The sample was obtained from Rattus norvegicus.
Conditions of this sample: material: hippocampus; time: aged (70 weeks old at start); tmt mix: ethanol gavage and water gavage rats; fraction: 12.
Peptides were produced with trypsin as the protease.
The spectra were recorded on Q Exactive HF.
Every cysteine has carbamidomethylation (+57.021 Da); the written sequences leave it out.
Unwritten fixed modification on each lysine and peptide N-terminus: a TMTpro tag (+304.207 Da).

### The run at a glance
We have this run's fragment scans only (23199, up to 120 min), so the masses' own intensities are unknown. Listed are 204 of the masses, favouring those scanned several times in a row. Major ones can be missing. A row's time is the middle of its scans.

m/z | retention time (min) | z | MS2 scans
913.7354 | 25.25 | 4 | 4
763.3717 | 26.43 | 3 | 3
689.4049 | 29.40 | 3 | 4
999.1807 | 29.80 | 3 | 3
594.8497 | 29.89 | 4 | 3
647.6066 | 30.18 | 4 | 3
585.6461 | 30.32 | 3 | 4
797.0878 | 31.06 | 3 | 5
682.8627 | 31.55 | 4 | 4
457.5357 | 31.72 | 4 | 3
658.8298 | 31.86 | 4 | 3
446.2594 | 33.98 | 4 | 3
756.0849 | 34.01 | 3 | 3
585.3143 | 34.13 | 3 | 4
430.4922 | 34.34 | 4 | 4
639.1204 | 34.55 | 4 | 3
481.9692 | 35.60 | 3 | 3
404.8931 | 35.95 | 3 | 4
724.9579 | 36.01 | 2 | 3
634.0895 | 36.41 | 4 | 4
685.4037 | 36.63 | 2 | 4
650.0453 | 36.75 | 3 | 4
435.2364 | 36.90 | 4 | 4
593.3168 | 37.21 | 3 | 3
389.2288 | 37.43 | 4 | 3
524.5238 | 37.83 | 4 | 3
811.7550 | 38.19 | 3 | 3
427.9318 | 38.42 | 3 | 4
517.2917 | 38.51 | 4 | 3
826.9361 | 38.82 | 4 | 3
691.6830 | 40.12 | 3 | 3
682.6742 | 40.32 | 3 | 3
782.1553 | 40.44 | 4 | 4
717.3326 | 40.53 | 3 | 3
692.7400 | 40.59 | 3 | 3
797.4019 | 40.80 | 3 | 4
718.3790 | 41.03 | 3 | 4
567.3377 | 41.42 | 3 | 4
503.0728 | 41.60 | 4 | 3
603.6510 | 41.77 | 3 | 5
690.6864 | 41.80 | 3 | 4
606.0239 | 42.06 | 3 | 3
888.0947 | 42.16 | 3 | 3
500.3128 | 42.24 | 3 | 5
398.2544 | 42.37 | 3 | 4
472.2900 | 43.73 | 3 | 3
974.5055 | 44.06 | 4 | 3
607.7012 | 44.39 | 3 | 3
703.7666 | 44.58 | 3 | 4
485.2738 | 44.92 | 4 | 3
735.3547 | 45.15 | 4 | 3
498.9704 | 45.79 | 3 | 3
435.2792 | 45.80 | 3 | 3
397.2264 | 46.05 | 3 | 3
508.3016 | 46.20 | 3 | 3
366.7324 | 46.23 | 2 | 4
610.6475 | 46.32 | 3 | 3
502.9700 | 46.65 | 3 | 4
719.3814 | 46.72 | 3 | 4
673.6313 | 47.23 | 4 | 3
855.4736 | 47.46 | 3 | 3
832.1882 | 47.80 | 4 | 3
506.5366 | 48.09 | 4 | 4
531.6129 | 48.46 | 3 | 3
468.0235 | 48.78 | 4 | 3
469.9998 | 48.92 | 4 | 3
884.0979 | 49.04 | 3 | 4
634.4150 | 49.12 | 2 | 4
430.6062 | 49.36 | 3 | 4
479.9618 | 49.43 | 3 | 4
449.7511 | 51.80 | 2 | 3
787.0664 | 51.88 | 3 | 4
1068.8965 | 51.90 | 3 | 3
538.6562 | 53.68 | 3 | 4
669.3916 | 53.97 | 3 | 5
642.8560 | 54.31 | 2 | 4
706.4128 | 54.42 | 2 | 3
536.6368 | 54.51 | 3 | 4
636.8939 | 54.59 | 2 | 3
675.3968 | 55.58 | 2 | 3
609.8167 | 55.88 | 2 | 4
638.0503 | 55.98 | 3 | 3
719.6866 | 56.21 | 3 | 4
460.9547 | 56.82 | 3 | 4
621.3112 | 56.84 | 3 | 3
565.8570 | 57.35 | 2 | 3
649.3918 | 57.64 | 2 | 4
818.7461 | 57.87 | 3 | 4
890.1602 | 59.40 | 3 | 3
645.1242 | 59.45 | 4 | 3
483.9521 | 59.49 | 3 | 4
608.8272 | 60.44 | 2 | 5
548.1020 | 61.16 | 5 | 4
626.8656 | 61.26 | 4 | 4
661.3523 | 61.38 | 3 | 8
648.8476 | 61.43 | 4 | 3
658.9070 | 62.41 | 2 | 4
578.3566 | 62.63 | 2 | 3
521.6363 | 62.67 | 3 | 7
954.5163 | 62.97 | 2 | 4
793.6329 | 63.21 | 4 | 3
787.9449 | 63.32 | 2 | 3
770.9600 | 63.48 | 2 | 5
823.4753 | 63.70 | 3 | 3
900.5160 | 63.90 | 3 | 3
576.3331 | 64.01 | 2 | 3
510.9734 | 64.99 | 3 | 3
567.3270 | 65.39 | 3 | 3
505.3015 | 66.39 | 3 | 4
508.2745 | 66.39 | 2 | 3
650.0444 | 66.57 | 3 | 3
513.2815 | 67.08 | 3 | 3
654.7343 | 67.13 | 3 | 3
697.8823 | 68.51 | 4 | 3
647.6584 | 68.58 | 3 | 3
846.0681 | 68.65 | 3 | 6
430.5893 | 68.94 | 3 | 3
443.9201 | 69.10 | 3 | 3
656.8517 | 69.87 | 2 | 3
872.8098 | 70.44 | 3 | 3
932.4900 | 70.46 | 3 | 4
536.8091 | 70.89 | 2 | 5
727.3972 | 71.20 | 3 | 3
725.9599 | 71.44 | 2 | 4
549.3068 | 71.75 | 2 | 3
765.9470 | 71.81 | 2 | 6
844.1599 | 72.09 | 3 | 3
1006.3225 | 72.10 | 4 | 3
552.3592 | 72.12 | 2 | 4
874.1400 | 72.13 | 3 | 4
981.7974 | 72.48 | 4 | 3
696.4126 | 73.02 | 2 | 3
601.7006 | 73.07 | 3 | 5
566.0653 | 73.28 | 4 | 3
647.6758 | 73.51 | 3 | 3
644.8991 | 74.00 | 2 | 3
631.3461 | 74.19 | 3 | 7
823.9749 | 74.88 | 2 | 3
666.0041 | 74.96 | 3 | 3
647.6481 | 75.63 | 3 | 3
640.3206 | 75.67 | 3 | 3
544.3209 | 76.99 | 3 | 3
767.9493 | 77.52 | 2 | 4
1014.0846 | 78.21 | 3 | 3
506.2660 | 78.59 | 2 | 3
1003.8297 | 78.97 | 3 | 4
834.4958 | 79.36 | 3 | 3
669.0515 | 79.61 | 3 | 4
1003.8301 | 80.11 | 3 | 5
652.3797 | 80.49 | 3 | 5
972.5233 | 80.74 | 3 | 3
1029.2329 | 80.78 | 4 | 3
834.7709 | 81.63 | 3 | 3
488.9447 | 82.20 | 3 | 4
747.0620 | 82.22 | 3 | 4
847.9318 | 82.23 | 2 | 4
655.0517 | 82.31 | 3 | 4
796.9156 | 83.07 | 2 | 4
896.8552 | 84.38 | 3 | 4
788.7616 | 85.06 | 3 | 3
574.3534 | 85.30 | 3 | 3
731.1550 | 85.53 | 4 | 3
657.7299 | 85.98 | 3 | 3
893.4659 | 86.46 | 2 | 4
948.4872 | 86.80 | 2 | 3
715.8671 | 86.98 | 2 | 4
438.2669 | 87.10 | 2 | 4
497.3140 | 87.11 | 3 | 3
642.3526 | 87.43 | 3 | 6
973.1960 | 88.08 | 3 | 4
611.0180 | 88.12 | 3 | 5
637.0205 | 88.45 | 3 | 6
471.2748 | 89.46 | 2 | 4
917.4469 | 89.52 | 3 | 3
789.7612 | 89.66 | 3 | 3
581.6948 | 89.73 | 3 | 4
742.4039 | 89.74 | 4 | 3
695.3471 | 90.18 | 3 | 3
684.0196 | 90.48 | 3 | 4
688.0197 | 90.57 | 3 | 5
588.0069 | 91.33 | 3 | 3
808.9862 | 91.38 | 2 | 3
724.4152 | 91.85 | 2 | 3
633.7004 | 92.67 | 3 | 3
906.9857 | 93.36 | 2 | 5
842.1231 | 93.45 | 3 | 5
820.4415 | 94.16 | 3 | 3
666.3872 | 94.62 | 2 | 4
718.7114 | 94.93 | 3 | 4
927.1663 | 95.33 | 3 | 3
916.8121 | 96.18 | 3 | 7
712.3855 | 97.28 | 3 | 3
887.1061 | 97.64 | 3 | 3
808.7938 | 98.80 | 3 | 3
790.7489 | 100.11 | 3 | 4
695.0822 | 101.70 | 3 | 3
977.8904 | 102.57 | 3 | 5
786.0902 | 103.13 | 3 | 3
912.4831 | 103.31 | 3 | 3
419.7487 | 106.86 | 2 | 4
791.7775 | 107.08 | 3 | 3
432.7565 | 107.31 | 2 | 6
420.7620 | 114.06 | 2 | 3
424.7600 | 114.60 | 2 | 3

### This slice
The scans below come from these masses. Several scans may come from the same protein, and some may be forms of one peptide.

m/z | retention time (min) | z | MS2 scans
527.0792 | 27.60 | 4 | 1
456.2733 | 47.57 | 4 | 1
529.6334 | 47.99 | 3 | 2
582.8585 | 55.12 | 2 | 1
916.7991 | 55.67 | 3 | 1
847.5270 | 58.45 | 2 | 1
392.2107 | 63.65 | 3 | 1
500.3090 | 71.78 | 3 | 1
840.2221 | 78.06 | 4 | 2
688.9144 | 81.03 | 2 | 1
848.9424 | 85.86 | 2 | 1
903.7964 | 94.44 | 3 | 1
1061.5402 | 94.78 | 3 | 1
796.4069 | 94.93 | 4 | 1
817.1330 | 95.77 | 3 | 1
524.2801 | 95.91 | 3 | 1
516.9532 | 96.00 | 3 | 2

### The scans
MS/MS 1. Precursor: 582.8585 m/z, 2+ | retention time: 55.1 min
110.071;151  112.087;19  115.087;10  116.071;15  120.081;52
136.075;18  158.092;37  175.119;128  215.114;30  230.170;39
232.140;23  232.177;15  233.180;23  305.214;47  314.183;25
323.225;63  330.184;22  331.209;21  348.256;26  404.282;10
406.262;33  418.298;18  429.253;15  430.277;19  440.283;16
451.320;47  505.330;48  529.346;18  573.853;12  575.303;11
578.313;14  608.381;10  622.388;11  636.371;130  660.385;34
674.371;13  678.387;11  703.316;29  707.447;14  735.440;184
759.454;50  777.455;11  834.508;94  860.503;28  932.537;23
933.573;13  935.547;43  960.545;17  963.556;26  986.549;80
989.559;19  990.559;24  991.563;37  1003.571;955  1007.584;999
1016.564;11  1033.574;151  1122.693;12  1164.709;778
Marked peaks:
- 112.087: Imm-R-NH3
- 158.092: y(1)-NH3
- 175.119: y(1)
- 215.114: y(2)-NH3
- 232.140: y(2)
- 305.214: tag ion
- 314.183: y(3)-NH3
- 331.209: y(3)
- 406.262: b(1)
- 430.277: y(4)
- 505.330: b(2)
- 529.346: y(5)
- 573.853: parent-H2O 2+
- 608.381: a(3)
- 636.371: b(3)
- 660.385: y(6)
- 707.447: a(4)
- 735.440: b(4)
- 759.454: y(7)
- 834.508: b(5)
- 933.573: b(6)
- 1164.709: parent
Candidates, best first:
- TVMVVVGR: 99%
From: Ganglioside-induced differentiation-associated-protein 2 (Gdap2, Q66H63)

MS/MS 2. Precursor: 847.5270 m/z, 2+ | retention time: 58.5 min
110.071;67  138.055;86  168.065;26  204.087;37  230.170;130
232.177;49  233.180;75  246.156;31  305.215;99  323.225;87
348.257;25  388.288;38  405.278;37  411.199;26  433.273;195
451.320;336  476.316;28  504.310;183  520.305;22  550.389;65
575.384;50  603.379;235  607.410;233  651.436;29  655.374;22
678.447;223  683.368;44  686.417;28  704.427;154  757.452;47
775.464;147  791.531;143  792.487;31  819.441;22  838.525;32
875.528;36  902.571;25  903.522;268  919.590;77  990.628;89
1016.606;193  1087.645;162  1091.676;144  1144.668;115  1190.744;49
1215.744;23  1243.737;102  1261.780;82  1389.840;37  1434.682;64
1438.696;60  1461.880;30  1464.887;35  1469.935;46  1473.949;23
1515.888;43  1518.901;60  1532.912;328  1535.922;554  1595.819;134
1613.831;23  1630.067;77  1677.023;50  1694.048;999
Marked peaks:
- 305.215: tag ion
- 405.278: a(1)
- 433.273: b(1)
- 451.320: y(1)
- 476.316: a(2)
- 504.310: b(2)
- 550.389: y(2)
- 575.384: a(3)
- 603.379: b(3)
- 607.410: y(3)
- 678.447: y(4)
- 686.417: b(4)-H2O
- 704.427: b(4)
- 757.452: b(5)-H2O
- 775.464: b(5)
- 791.531: y(5)
- 838.525: parent-H2O 2+
- 875.528: a(6)
- 902.571: y(6)-NH3
- 903.522: b(6)
- 919.590: y(6)
- 990.628: y(7)
- 1016.606: b(7)
- 1087.645: b(8)
- 1091.676: y(8)
- 1144.668: b(9)
- 1190.744: y(9)
- 1215.744: a(10)
- 1243.737: b(10)
- 1261.780: y(10)
- 1694.048: parent
Candidates, best first:
- QAVTAQLAGVK: 99%
From: Tudor domain-containing protein 7 (Tdrd7, Q9R1R4)

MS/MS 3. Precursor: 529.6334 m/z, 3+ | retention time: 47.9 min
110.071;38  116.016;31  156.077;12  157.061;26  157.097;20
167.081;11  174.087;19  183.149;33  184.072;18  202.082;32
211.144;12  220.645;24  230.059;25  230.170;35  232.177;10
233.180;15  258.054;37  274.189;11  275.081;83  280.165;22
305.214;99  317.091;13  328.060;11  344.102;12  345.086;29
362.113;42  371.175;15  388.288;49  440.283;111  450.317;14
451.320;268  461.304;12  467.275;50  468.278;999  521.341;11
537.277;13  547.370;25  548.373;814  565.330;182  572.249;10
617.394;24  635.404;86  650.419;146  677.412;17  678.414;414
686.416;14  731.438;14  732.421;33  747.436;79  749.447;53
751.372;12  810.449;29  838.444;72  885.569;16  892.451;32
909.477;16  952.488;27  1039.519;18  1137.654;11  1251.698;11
Marked peaks:
- 174.087: int NS-CO
- 183.149: int PI-CO
- 184.072: int NS-H2O
- 202.082: int NS
- 211.144: int PI
- 275.081: int CN
- 305.214: tag ion
- 344.102: int CNS-H2O
- 362.113: int CNS
- 371.175: int PIC
- 440.283: a(1)
- 451.320: y(1)
- 468.278: b(1)
- 548.373: y(2)
- 565.330: b(2)
- 572.249: int PICNS
- 617.394: y(3)-H2O
- 635.404: y(3)
- 650.419: a(3)
- 678.414: b(3)
- 731.438: y(4)-H2O
- 732.421: y(4)-NH3
- 749.447: y(4)
- 810.449: a(4)
- 838.444: b(4)
- 892.451: y(5)-NH3
- 909.477: y(5)
- 952.488: b(5)
- 1039.519: b(6)
Candidates, best first:
- YPICNSPK: 99%
From: Receptor-type tyrosine-protein phosphatase zeta (Ptprz1, Q62656)

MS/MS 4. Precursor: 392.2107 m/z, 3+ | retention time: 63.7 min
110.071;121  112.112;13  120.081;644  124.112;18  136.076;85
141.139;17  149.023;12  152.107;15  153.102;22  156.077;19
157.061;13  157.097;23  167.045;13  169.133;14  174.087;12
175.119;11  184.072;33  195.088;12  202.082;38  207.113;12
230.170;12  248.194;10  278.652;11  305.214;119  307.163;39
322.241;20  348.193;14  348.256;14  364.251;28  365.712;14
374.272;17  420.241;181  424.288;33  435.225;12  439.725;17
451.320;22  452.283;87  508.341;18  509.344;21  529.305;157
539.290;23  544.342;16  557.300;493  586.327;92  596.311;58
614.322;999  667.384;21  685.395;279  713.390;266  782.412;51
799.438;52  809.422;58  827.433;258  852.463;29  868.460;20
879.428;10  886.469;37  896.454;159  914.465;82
Marked peaks: no assignments
Candidates, best first: unknown

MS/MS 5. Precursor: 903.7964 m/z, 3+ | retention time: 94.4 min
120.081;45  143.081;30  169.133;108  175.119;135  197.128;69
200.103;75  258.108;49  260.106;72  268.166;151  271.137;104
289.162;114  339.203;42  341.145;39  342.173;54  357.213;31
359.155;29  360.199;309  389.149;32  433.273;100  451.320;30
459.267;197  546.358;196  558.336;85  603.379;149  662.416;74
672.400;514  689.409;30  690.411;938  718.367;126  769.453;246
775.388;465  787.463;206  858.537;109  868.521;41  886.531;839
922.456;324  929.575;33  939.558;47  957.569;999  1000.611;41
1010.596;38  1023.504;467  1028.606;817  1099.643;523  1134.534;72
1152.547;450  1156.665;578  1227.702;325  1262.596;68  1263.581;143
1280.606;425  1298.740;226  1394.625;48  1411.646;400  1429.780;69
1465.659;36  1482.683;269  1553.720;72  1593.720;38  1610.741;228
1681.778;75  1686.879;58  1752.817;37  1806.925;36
Marked peaks:
- 120.081: Imm-F
- 143.081: int AA
- 169.133: int PV-CO
- 175.119: y(1)
- 197.128: int PV
- 200.103: int AAG
- 258.108: int QE
- 260.106: int MQ
- 268.166: int PVA
- 289.162: y(2)
- 339.203: int PVAA
- 341.145: int QET-H2O
- 359.155: int QET
- 360.199: y(3)
- 389.149: int MQE
- 433.273: b(2)
- 459.267: y(4)
- 546.358: b(3)
- 558.336: y(5)
- 603.379: b(4)
- 662.416: a(5)
- 672.400: b(5)-H2O
- 690.411: b(5)
- 718.367: y(6)
- 769.453: b(6)-H2O
- 775.388: y(7)
- 787.463: b(6)
- 858.537: a(7)
- 868.521: b(7)-H2O
- 886.531: b(7)
- 922.456: y(8)
- 929.575: a(8)
- 939.558: b(8)-H2O
- 957.569: b(8)
- 1000.611: a(9)
- 1010.596: b(9)-H2O
- 1023.504: y(9)
- 1028.606: b(9)
- 1099.643: b(10)
- 1134.534: y(10)-H2O
- 1152.547: y(10)
- 1156.665: b(11)
- 1227.702: b(12)
- 1262.596: y(11)-H2O
- 1263.581: y(11)-NH3
- 1280.606: y(11)
- 1298.740: b(13)
- 1394.625: y(12)-NH3
- 1411.646: y(12)
- 1429.780: b(14)
- 1465.659: y(13)-NH3
- 1482.683: y(13)
- 1553.720: y(14)
- 1593.720: y(15)-NH3
- 1610.741: y(15)
- 1681.778: y(16)
- 1686.879: b(16)
- 1752.817: y(17)
Candidates, best first:
- GALGSPVAAAGAAMQETFGCVVANR: 99%
From: Intracellular hyaluronan-binding protein 4 (Habp4, A1L1K8)

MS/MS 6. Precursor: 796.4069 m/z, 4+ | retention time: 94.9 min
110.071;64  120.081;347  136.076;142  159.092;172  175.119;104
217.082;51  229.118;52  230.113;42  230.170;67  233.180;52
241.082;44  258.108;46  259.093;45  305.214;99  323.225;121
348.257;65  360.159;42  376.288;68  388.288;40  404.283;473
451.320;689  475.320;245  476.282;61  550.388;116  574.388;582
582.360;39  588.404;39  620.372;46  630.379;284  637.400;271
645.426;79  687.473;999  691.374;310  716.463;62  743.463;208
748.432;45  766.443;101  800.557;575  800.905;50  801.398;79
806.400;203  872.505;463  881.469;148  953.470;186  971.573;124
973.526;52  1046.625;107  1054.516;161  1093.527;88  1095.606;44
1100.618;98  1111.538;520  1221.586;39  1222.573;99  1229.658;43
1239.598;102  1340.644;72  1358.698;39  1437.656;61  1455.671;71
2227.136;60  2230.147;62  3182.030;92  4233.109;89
Marked peaks:
- 159.092: Imm-W
- 305.214: tag ion
- 376.288: a(1)
- 404.283: b(1)
- 451.320: y(1)
- 620.372: y(2)-NH3
- 630.379: b(3)
- 637.400: y(2)
- 743.463: b(4)
- 748.432: y(3)-H2O
- 766.443: y(3)
- 872.505: b(5)
- 881.469: y(4)
- 971.573: b(6)
- 1095.606: y(6)
- 1100.618: b(7)
- 1229.658: b(8)
- 1358.698: b(9)
Candidates, best first:
- VPELEVEEENQVQEMTLDEWK: 99%
From: Intracellular hyaluronan-binding protein 4 (Habp4, A1L1K8)
Apparently also in the isolation window: VAVLLMDTQGTFDSQSTLR/3 at m/z 796.09, with y(1) 175.119, b(2) 475.320, y(4) 476.282, b(3) 574.388, b(4) 687.473, y(6) 691.374, b(5) 800.557, y(7) 806.400, y(8) 953.470, b(7) 1046.625, y(9) 1054.516, y(10) 1111.538, y(11) 1239.598, y(12) 1340.644, y(13) 1455.671

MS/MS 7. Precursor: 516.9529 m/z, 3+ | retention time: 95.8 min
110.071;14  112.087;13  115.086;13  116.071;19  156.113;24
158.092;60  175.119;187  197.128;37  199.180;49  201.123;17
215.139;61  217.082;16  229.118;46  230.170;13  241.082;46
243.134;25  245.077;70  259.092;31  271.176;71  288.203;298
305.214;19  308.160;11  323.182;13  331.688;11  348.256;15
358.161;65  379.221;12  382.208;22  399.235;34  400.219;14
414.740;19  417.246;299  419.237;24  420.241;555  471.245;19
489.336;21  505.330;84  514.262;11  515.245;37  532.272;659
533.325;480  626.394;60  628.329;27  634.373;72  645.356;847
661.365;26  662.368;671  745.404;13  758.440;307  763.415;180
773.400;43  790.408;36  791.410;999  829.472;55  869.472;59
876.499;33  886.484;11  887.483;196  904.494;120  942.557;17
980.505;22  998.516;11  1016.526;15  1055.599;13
Marked peaks:
- 112.087: Imm-R-NH3
- 158.092: y(1)-NH3
- 175.119: y(1)
- 201.123: int ID-CO
- 215.139: int IE-CO
- 217.082: int DE-CO
- 229.118: int ID
- 241.082: int EE-H2O
- 243.134: int IE
- 245.077: int DE
- 259.092: int EE
- 271.176: y(2)-NH3
- 288.203: y(2)
- 305.214: tag ion
- 323.182: y(5) 2+
- 358.161: int IDE
- 399.235: y(3)-H2O
- 400.219: y(3)-NH3
- 417.246: y(3)
- 420.241: b(1)
- 471.245: int EIID
- 505.330: a(2)
- 514.262: y(4)-H2O
- 515.245: y(4)-NH3
- 532.272: y(4)
- 533.325: b(2)
- 628.329: y(5)-NH3
- 634.373: a(3)
- 645.356: y(5)
- 662.368: b(3)
- 758.440: y(6)
- 763.415: a(4)
- 773.400: b(4)-H2O
- 791.410: b(4)
- 869.472: y(7)-H2O
- 876.499: a(5)
- 886.484: b(5)-H2O
- 887.483: y(7)
- 904.494: b(5)
- 998.516: y(8)-H2O
- 1016.526: y(8)
Candidates, best first:
- DIEEIIDELR: 99%
From: NADH dehydrogenase [ubiquinone] flavoprotein 2, mitochondrial (Ndufv2, P19234)

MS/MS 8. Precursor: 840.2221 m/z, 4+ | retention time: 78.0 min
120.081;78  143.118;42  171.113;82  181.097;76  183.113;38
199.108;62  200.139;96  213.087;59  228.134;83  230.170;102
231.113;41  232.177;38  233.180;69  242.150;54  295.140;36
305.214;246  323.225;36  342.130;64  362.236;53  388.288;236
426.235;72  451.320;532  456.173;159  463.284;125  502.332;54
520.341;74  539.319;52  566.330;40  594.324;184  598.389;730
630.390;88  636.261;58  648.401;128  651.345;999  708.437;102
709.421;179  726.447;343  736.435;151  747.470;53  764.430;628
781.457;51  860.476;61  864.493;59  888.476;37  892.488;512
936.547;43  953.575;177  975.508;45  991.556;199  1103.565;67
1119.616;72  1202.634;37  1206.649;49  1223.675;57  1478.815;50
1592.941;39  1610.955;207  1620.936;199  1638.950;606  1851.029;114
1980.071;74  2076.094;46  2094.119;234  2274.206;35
Marked peaks:
- 120.081: Imm-F
- 143.118: int GL-CO
- 171.113: int GL
- 181.097: int PT-H2O
- 199.108: int PT
- 200.139: int QV-CO
- 213.087: int PD
- 228.134: int QV
- 242.150: int LQ
- 305.214: tag ion
- 342.130: int PDE
- 362.236: b(1)
- 426.235: int NPTI
- 451.320: y(1)
- 456.173: int PDEN
- 463.284: b(2)
- 502.332: int SK-H2O
- 520.341: int SK
- 539.319: int PTINL
- 566.330: a(3)
- 594.324: b(3)
- 598.389: y(2)
- 648.401: int GASK
- 651.345: b(4)
- 708.437: y(3)-H2O
- 709.421: y(3)-NH3
- 726.447: y(3)
- 736.435: a(5)
- 764.430: b(5)
- 864.493: a(6)
- 892.488: b(6)
- 936.547: y(5)-NH3
- 953.575: y(5)
- 991.556: b(7)
- 1119.616: b(9)
- 1206.649: b(10)
- 1610.955: a(11)
- 1620.936: b(11)-H2O
- 1638.950: b(11)
- 1851.029: b(13)
- 1980.071: b(14)
- 2076.094: b(15)-H2O
- 2094.119: b(15)
- 2274.206: b(17)-H2O
Candidates, best first:
- GTMGLQVGASKPDENPTINLQFK: 99%
From: AP-3 complex subunit mu-2 (Ap3m2, P53678)

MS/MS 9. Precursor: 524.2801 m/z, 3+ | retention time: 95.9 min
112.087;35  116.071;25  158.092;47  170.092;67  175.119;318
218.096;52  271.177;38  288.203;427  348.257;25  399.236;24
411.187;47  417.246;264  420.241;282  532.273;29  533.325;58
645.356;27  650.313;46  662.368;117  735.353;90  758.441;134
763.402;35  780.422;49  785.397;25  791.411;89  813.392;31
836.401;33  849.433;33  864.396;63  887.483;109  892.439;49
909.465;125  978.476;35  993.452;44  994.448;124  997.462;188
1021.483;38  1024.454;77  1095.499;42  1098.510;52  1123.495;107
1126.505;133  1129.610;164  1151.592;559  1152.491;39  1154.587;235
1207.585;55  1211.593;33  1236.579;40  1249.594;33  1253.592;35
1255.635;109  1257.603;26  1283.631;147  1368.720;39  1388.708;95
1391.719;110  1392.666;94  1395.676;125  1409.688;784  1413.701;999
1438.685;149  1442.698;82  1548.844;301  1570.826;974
Against scan 7, this peptide measures about 21.98 Da heavier. Shared peaks include scan 7's b(2), b(3), y(1), y(2), y(3), y(4), y(5) and y(6). Shifted by that mass: scan 7's b(4) to 813.392, y(7) to 909.465.
Marked peaks:
- 112.087: Imm-R-NH3
- 158.092: y(1)-NH3
- 175.119: y(1)
- 271.177: y(2)-NH3
- 288.203: y(2)
- 399.236: y(3)-H2O
- 417.246: y(3)
- 420.241: b(1)
- 532.273: y(4)
- 533.325: b(2)
- 645.356: y(5)
- 662.368: b(3)
- 758.441: y(6)
- 785.397: a(4)
- 813.392: b(4)
- 892.439: y(7)-NH3
- 909.465: y(7)
- 1021.483: y(8)-NH3
- 1151.592: y(9)
- 1154.587: b(7)
- 1255.635: a(8)
- 1283.631: b(8)
- 1570.826: parent
Candidates, best first:
- DIEEIIDELR with a sodium ion in place of a proton (+21.982 Da); the site is not settled: 90%
From: NADH dehydrogenase [ubiquinone] flavoprotein 2, mitochondrial (Ndufv2, P19234)

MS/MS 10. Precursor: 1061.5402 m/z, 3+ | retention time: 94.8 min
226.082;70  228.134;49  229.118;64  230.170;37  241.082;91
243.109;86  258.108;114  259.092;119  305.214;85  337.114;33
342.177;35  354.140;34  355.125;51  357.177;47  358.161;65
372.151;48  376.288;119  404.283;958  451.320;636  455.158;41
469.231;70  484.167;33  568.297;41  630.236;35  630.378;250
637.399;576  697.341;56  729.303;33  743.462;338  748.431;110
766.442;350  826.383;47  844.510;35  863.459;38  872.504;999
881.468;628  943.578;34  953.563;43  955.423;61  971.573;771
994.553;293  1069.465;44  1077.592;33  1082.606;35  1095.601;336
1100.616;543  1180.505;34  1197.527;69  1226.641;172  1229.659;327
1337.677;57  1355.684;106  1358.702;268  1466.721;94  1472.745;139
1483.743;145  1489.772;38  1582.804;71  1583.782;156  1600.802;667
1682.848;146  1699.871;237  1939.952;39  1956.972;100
Same neutral mass as scan 6, at another charge and at about the same time. Shared peaks include scan 6's b(7), b(8), b(9), y(1), y(2), y(3), y(4) and y(6).
Marked peaks:
- 228.134: int QV
- 229.118: int EV
- 241.082: int EE-H2O
- 243.109: int NQ
- 258.108: int QE
- 259.092: int EE
- 305.214: tag ion
- 342.177: int NQV
- 354.140: int ENQ-H2O
- 357.177: int VQE
- 358.161: int EVE
- 372.151: int ENQ
- 376.288: a(1)
- 404.283: b(1)
- 451.320: y(1)
- 469.231: int PELE
- 568.297: int PELEV
- 630.378: b(3)
- 637.399: y(2)
- 697.341: int PELEVE
- 743.462: b(4)
- 748.431: y(3)-H2O
- 766.442: y(3)
- 844.510: a(5)
- 863.459: y(4)-H2O
- 872.504: b(5)
- 881.468: y(4)
- 943.578: a(6)
- 953.563: b(6)-H2O
- 971.573: b(6)
- 994.553: y(5)
- 1077.592: y(6)-H2O
- 1082.606: b(7)-H2O
- 1095.601: y(6)
- 1100.616: b(7)
- 1226.641: y(7)
- 1229.659: b(8)
- 1337.677: y(8)-H2O
- 1355.684: y(8)
- 1358.702: b(9)
- 1466.721: y(9)-NH3
- 1472.745: b(10)
- 1483.743: y(9)
- 1582.804: y(10)
- 1583.782: b(11)-NH3
- 1600.802: b(11)
- 1682.848: b(12)-NH3
- 1699.871: b(12)
- 1939.952: b(14)-NH3
- 1956.972: b(14)
Candidates, best first:
- VPELEVEEENQVQEMTLDEWK: 99%
From: Intracellular hyaluronan-binding protein 4 (Habp4, A1L1K8)

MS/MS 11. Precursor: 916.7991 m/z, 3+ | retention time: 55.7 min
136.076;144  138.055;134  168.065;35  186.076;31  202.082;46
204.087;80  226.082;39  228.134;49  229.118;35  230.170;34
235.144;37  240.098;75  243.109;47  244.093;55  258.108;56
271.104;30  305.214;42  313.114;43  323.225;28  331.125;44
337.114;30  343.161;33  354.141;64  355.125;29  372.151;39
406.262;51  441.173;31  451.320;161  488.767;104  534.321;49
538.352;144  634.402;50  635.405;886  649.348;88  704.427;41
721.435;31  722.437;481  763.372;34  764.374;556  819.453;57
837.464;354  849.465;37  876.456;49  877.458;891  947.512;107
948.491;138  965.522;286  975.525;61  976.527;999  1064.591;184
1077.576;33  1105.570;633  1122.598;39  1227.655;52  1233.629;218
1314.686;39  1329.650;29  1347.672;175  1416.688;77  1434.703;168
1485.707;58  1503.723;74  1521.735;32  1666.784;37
Marked peaks:
- 136.076: Imm-Y
- 202.082: int NS
- 228.134: int VQ
- 229.118: int DL
- 240.098: int EQ-H2O
- 243.109: int QN
- 244.093: int QD
- 258.108: int EQ
- 305.214: tag ion
- 313.114: int QDS-H2O
- 331.125: int QDS
- 343.161: int VQD
- 354.141: int EQN-H2O
- 372.151: int EQN
- 406.262: b(1)
- 451.320: y(1)
- 534.321: b(2)
- 538.352: y(2)
- 635.405: y(3)
- 649.348: b(3)
- 704.427: y(4)-H2O
- 722.437: y(4)
- 764.374: b(4)
- 819.453: y(5)-H2O
- 837.464: y(5)
- 849.465: a(5)
- 877.458: b(5)
- 947.512: y(6)-H2O
- 948.491: y(6)-NH3
- 965.522: y(6)
- 976.527: b(6)
- 1064.591: y(7)
- 1077.576: a(7)
- 1105.570: b(7)
- 1227.655: y(8)
- 1233.629: b(8)
- 1314.686: y(9)
- 1329.650: b(9)-H2O
- 1347.672: b(9)
- 1416.688: b(10)-H2O
- 1434.703: b(10)
- 1503.723: b(11)-H2O
- 1521.735: b(11)
- 1666.784: b(12)-H2O
Candidates, best first:
- TQDDLVEQNSSYVQDSPSK: 99%
From: mRNA cap guanine-N(7) methyltransferase (Rnmt, Q5U2U7)

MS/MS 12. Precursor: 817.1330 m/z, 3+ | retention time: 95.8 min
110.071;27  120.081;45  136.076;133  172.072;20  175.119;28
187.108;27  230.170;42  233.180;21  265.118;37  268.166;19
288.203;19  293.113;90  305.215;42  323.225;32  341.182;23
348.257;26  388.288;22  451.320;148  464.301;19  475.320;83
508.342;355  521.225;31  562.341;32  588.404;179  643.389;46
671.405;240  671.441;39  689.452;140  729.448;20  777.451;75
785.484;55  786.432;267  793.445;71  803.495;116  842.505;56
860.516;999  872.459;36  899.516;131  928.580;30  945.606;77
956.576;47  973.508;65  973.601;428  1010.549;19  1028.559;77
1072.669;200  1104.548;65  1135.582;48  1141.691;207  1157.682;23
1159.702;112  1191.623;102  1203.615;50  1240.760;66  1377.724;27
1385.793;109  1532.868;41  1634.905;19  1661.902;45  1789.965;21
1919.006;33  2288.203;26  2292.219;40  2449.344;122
Marked peaks:
- 136.076: Imm-Y
- 172.072: int NG
- 187.108: int VS
- 265.118: int YE-CO
- 293.113: int YE
- 305.215: tag ion
- 451.320: y(1)
- 475.320: b(2)
- 508.342: y(2)
- 521.225: int YELD
- 588.404: b(3)
- 671.405: y(3)
- 671.441: b(4)-H2O
- 689.452: b(4)
- 785.484: b(5)-H2O
- 786.432: y(4)
- 803.495: b(5)
- 842.505: b(6)-H2O
- 860.516: b(6)
- 872.459: y(13)-NH3 2+
- 899.516: y(5)
- 945.606: a(7)
- 956.576: b(7)-NH3
- 973.601: b(7)
- 1010.549: y(6)-H2O
- 1028.559: y(6)
- 1072.669: b(8)
- 1141.691: b(9)-H2O
- 1159.702: b(9)
- 1191.623: y(7)
- 1240.760: b(10)-H2O
- 1377.724: y(9)
- 1532.868: b(12)-H2O
Candidates, best first:
- GILTNGLVSVYELDYGK: 99%
From: Tudor domain-containing protein 7 (Tdrd7, Q9R1R4)
Apparently also in the isolation window: M(ox)LLDPMGGIVMTNDGNAILR/3 at m/z 817.76, with y(1) 175.119, y(2) 288.203, y(6) 643.389, b(4) 793.445, y(9) 973.508, y(10) 1104.548, b(8) 1135.582, y(11) 1203.615

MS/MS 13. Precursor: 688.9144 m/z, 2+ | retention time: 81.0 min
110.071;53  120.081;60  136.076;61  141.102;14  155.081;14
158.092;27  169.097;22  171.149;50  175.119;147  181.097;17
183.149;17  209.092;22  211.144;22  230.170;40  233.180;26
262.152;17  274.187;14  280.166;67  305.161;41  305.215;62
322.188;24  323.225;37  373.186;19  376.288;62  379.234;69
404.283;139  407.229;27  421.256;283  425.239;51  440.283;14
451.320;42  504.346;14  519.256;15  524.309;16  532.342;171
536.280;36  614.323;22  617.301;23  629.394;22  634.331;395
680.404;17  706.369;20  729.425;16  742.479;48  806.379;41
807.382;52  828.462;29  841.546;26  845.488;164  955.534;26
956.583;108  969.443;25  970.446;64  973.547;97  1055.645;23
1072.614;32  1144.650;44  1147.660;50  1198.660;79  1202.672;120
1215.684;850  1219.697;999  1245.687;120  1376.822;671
Marked peaks:
- 120.081: Imm-F
- 158.092: y(1)-NH3
- 175.119: y(1)
- 305.161: y(2)-NH3
- 305.215: tag ion
- 322.188: y(2)
- 376.288: a(1)
- 404.283: b(1)
- 421.256: y(3)
- 425.239: int PLVD
- 504.346: a(2)
- 519.256: y(4)-NH3
- 524.309: int PLVDV
- 532.342: b(2)
- 536.280: y(4)
- 629.394: b(3)
- 680.404: parent-NH3 2+
- 742.479: b(4)
- 828.462: y(7)-NH3
- 841.546: b(5)
- 845.488: y(7)
- 955.534: y(8)-H2O
- 956.583: b(6)
- 973.547: y(8)
- 1055.645: b(7)
- 1376.822: parent
Candidates, best first:
- VQPLVDVFR: 99%
From: Tudor domain-containing protein 7 (Tdrd7, Q9R1R4)

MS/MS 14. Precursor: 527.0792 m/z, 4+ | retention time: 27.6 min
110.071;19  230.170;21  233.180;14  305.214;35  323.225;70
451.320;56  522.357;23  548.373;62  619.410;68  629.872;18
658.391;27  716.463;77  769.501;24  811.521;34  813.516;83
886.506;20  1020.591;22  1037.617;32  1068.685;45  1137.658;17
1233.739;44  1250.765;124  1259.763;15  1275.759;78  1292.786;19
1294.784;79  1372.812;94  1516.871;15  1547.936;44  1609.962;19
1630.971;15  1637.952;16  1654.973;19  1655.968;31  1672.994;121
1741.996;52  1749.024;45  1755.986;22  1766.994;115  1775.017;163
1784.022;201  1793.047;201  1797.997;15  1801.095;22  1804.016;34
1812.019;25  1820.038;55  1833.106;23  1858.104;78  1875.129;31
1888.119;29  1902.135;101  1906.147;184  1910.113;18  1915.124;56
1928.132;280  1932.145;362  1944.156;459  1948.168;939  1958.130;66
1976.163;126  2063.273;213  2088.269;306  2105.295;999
Marked peaks:
- 305.214: tag ion
- 451.320: y(1)
- 522.357: y(2)
- 619.410: y(3)
- 716.463: y(4)
- 811.521: b(4)
- 813.516: y(5)
- 1020.591: b(6)-NH3
- 1037.617: b(6)
- 1068.685: y(7)
- 1275.759: b(8)-NH3
- 1292.786: b(8)
- 1294.784: y(9)
- 1372.812: b(9)-NH3
- 1547.936: y(11)
- 1637.952: b(12)-NH3
- 1654.973: b(12)
- 1655.968: b(12) iso1
- 2105.295: parent
Candidates, best first:
- PRPRPEVRPPPAK: 90%
From: Myelin-associated oligodendrocyte basic protein (Mobp, Q63327)

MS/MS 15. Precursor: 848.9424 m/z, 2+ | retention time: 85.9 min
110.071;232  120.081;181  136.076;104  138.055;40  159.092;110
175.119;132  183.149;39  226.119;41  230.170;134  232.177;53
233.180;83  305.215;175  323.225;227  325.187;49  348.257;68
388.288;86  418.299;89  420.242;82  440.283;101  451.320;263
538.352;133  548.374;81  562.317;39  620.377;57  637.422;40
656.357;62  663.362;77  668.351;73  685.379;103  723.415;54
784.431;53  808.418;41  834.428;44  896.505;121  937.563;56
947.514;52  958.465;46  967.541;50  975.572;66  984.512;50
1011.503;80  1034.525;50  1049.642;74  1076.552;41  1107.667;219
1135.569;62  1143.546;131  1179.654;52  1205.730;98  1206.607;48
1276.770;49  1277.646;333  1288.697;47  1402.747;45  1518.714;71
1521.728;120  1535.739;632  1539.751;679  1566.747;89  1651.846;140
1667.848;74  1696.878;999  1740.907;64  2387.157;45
Marked peaks:
- 136.076: Imm-Y
- 159.092: Imm-W
- 175.119: y(1)
- 305.215: tag ion
- 420.242: b(1)
- 562.317: b(3)
- 663.362: b(4)
- 668.351: y(5)-NH3
- 685.379: y(5)
- 808.418: b(5)-H2O
- 1034.525: y(7)
- 1135.569: y(8)
- 1206.607: y(9)
- 1277.646: y(10)
- 1696.878: parent
Candidates, best first:
- DAATYWPLNWR: 99%
From: Putative E3 ubiquitin-protein ligase UBR7 (Ubr7, F7F1G3)

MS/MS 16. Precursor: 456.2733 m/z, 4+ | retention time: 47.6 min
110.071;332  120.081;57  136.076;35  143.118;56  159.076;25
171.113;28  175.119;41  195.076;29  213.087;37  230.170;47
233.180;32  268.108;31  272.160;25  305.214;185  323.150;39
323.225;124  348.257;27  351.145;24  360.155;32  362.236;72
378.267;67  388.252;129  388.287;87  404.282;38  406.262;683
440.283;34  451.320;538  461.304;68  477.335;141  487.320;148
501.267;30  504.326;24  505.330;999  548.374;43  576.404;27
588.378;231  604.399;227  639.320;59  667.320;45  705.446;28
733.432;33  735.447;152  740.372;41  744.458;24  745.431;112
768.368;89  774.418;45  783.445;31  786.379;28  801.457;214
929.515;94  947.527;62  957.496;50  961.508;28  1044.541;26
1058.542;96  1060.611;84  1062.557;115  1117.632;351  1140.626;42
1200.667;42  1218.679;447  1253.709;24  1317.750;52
Marked peaks:
- 110.071: Imm-H
- 143.118: int GI-CO
- 159.076: int TG
- 171.113: int GI
- 272.160: int TGI
- 305.214: tag ion
- 378.267: a(1)
- 406.262: b(1)
- 451.320: y(1)
- 477.335: a(2)
- 487.320: b(2)-H2O
- 505.330: b(2)
- 576.404: a(3)
- 588.378: y(2)
- 604.399: b(3)
- 705.446: b(4)
- 744.458: b(5)-H2O
- 801.457: y(4)-NH3
- 929.515: y(5)-H2O
- 947.527: y(5)
- 1060.611: y(6)
- 1117.632: y(7)
- 1200.667: y(8)-H2O
- 1218.679: y(8)
- 1317.750: y(9)
Candidates, best first:
- TVVTGIEMVHK: 75%

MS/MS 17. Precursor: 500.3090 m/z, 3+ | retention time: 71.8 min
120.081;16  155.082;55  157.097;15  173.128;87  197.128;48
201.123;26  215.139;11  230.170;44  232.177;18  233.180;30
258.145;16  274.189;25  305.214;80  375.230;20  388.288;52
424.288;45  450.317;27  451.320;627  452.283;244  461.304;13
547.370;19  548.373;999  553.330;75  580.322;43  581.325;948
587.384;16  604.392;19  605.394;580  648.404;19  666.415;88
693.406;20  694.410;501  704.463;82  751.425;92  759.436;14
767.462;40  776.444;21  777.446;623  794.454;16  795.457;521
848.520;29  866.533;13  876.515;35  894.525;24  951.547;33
Marked peaks:
- 120.081: Imm-F
- 155.082: int GP
- 157.097: int VG
- 173.128: int TV-CO
- 197.128: int IT-H2O
- 201.123: int TV
- 215.139: int IT
- 258.145: int TVG
- 305.214: tag ion
- 424.288: a(1)
- 451.320: y(1)
- 452.283: b(1)
- 548.373: y(2)
- 553.330: a(2)
- 581.325: b(2)
- 587.384: y(3)-H2O
- 605.394: y(3)
- 666.415: a(3)
- 694.410: b(3)
- 704.463: y(4)
- 767.462: a(4)
- 777.446: b(4)-H2O
- 795.457: b(4)
- 866.533: a(5)
- 876.515: b(5)-H2O
- 894.525: b(5)
- 951.547: b(6)
Candidates, best first:
- FEITVGPK: 99%
From: AP-3 complex subunit mu-2 (Ap3m2, P53678)

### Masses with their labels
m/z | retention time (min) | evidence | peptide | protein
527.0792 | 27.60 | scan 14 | PRPRPEVRPPPAK | Mobp
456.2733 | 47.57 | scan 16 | TVVTGIEMVHK (uncertain) | -
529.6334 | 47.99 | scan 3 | YPICNSPK | Ptprz1
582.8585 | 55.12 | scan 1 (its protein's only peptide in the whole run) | TVMVVVGR | Gdap2 (rests on one peptide)
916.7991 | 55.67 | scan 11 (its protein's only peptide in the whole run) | TQDDLVEQNSSYVQDSPSK | Rnmt (rests on one peptide)
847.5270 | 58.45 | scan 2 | QAVTAQLAGVK | Tdrd7
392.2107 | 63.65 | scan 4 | not assigned | -
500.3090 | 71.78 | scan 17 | FEITVGPK | Ap3m2
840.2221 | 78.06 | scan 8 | GTMGLQVGASKPDENPTINLQFK | Ap3m2
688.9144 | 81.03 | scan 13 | VQPLVDVFR | Tdrd7
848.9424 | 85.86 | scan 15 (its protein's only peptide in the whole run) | DAATYWPLNWR | Ubr7 (rests on one peptide)
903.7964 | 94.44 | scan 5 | GALGSPVAAAGAAMQETFGCVVANR | Habp4
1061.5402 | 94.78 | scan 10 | VPELEVEEENQVQEMTLDEWK | Habp4
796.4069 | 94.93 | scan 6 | VPELEVEEENQVQEMTLDEWK | Habp4
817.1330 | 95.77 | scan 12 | GILTNGLVSVYELDYGK | Tdrd7
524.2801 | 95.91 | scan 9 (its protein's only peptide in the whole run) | DIEEIIDELR with a sodium ion in place of a proton (+21.982 Da); the site is not settled | Ndufv2 (rests on one peptide)
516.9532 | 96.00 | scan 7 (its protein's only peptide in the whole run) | DIEEIIDELR | Ndufv2 (rests on one peptide)

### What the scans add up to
- Scans 2, 12 and 13: 3 peptides of Tudor domain-containing protein 7 (Tdrd7, Q9R1R4). These scans cover residues 995-1011, 1020-1028 and 1033-1043 of its 1113 residues.
- Scans 5, 6 and 10: 2 peptides of Intracellular hyaluronan-binding protein 4 (Habp4, A1L1K8). These scans cover residues 3-27 and 275-295 of its 411 residues.
- Scans 8 and 17: 2 peptides of AP-3 complex subunit mu-2 (Ap3m2, P53678). These scans cover residues 291-298 and 356-378 of its 418 residues.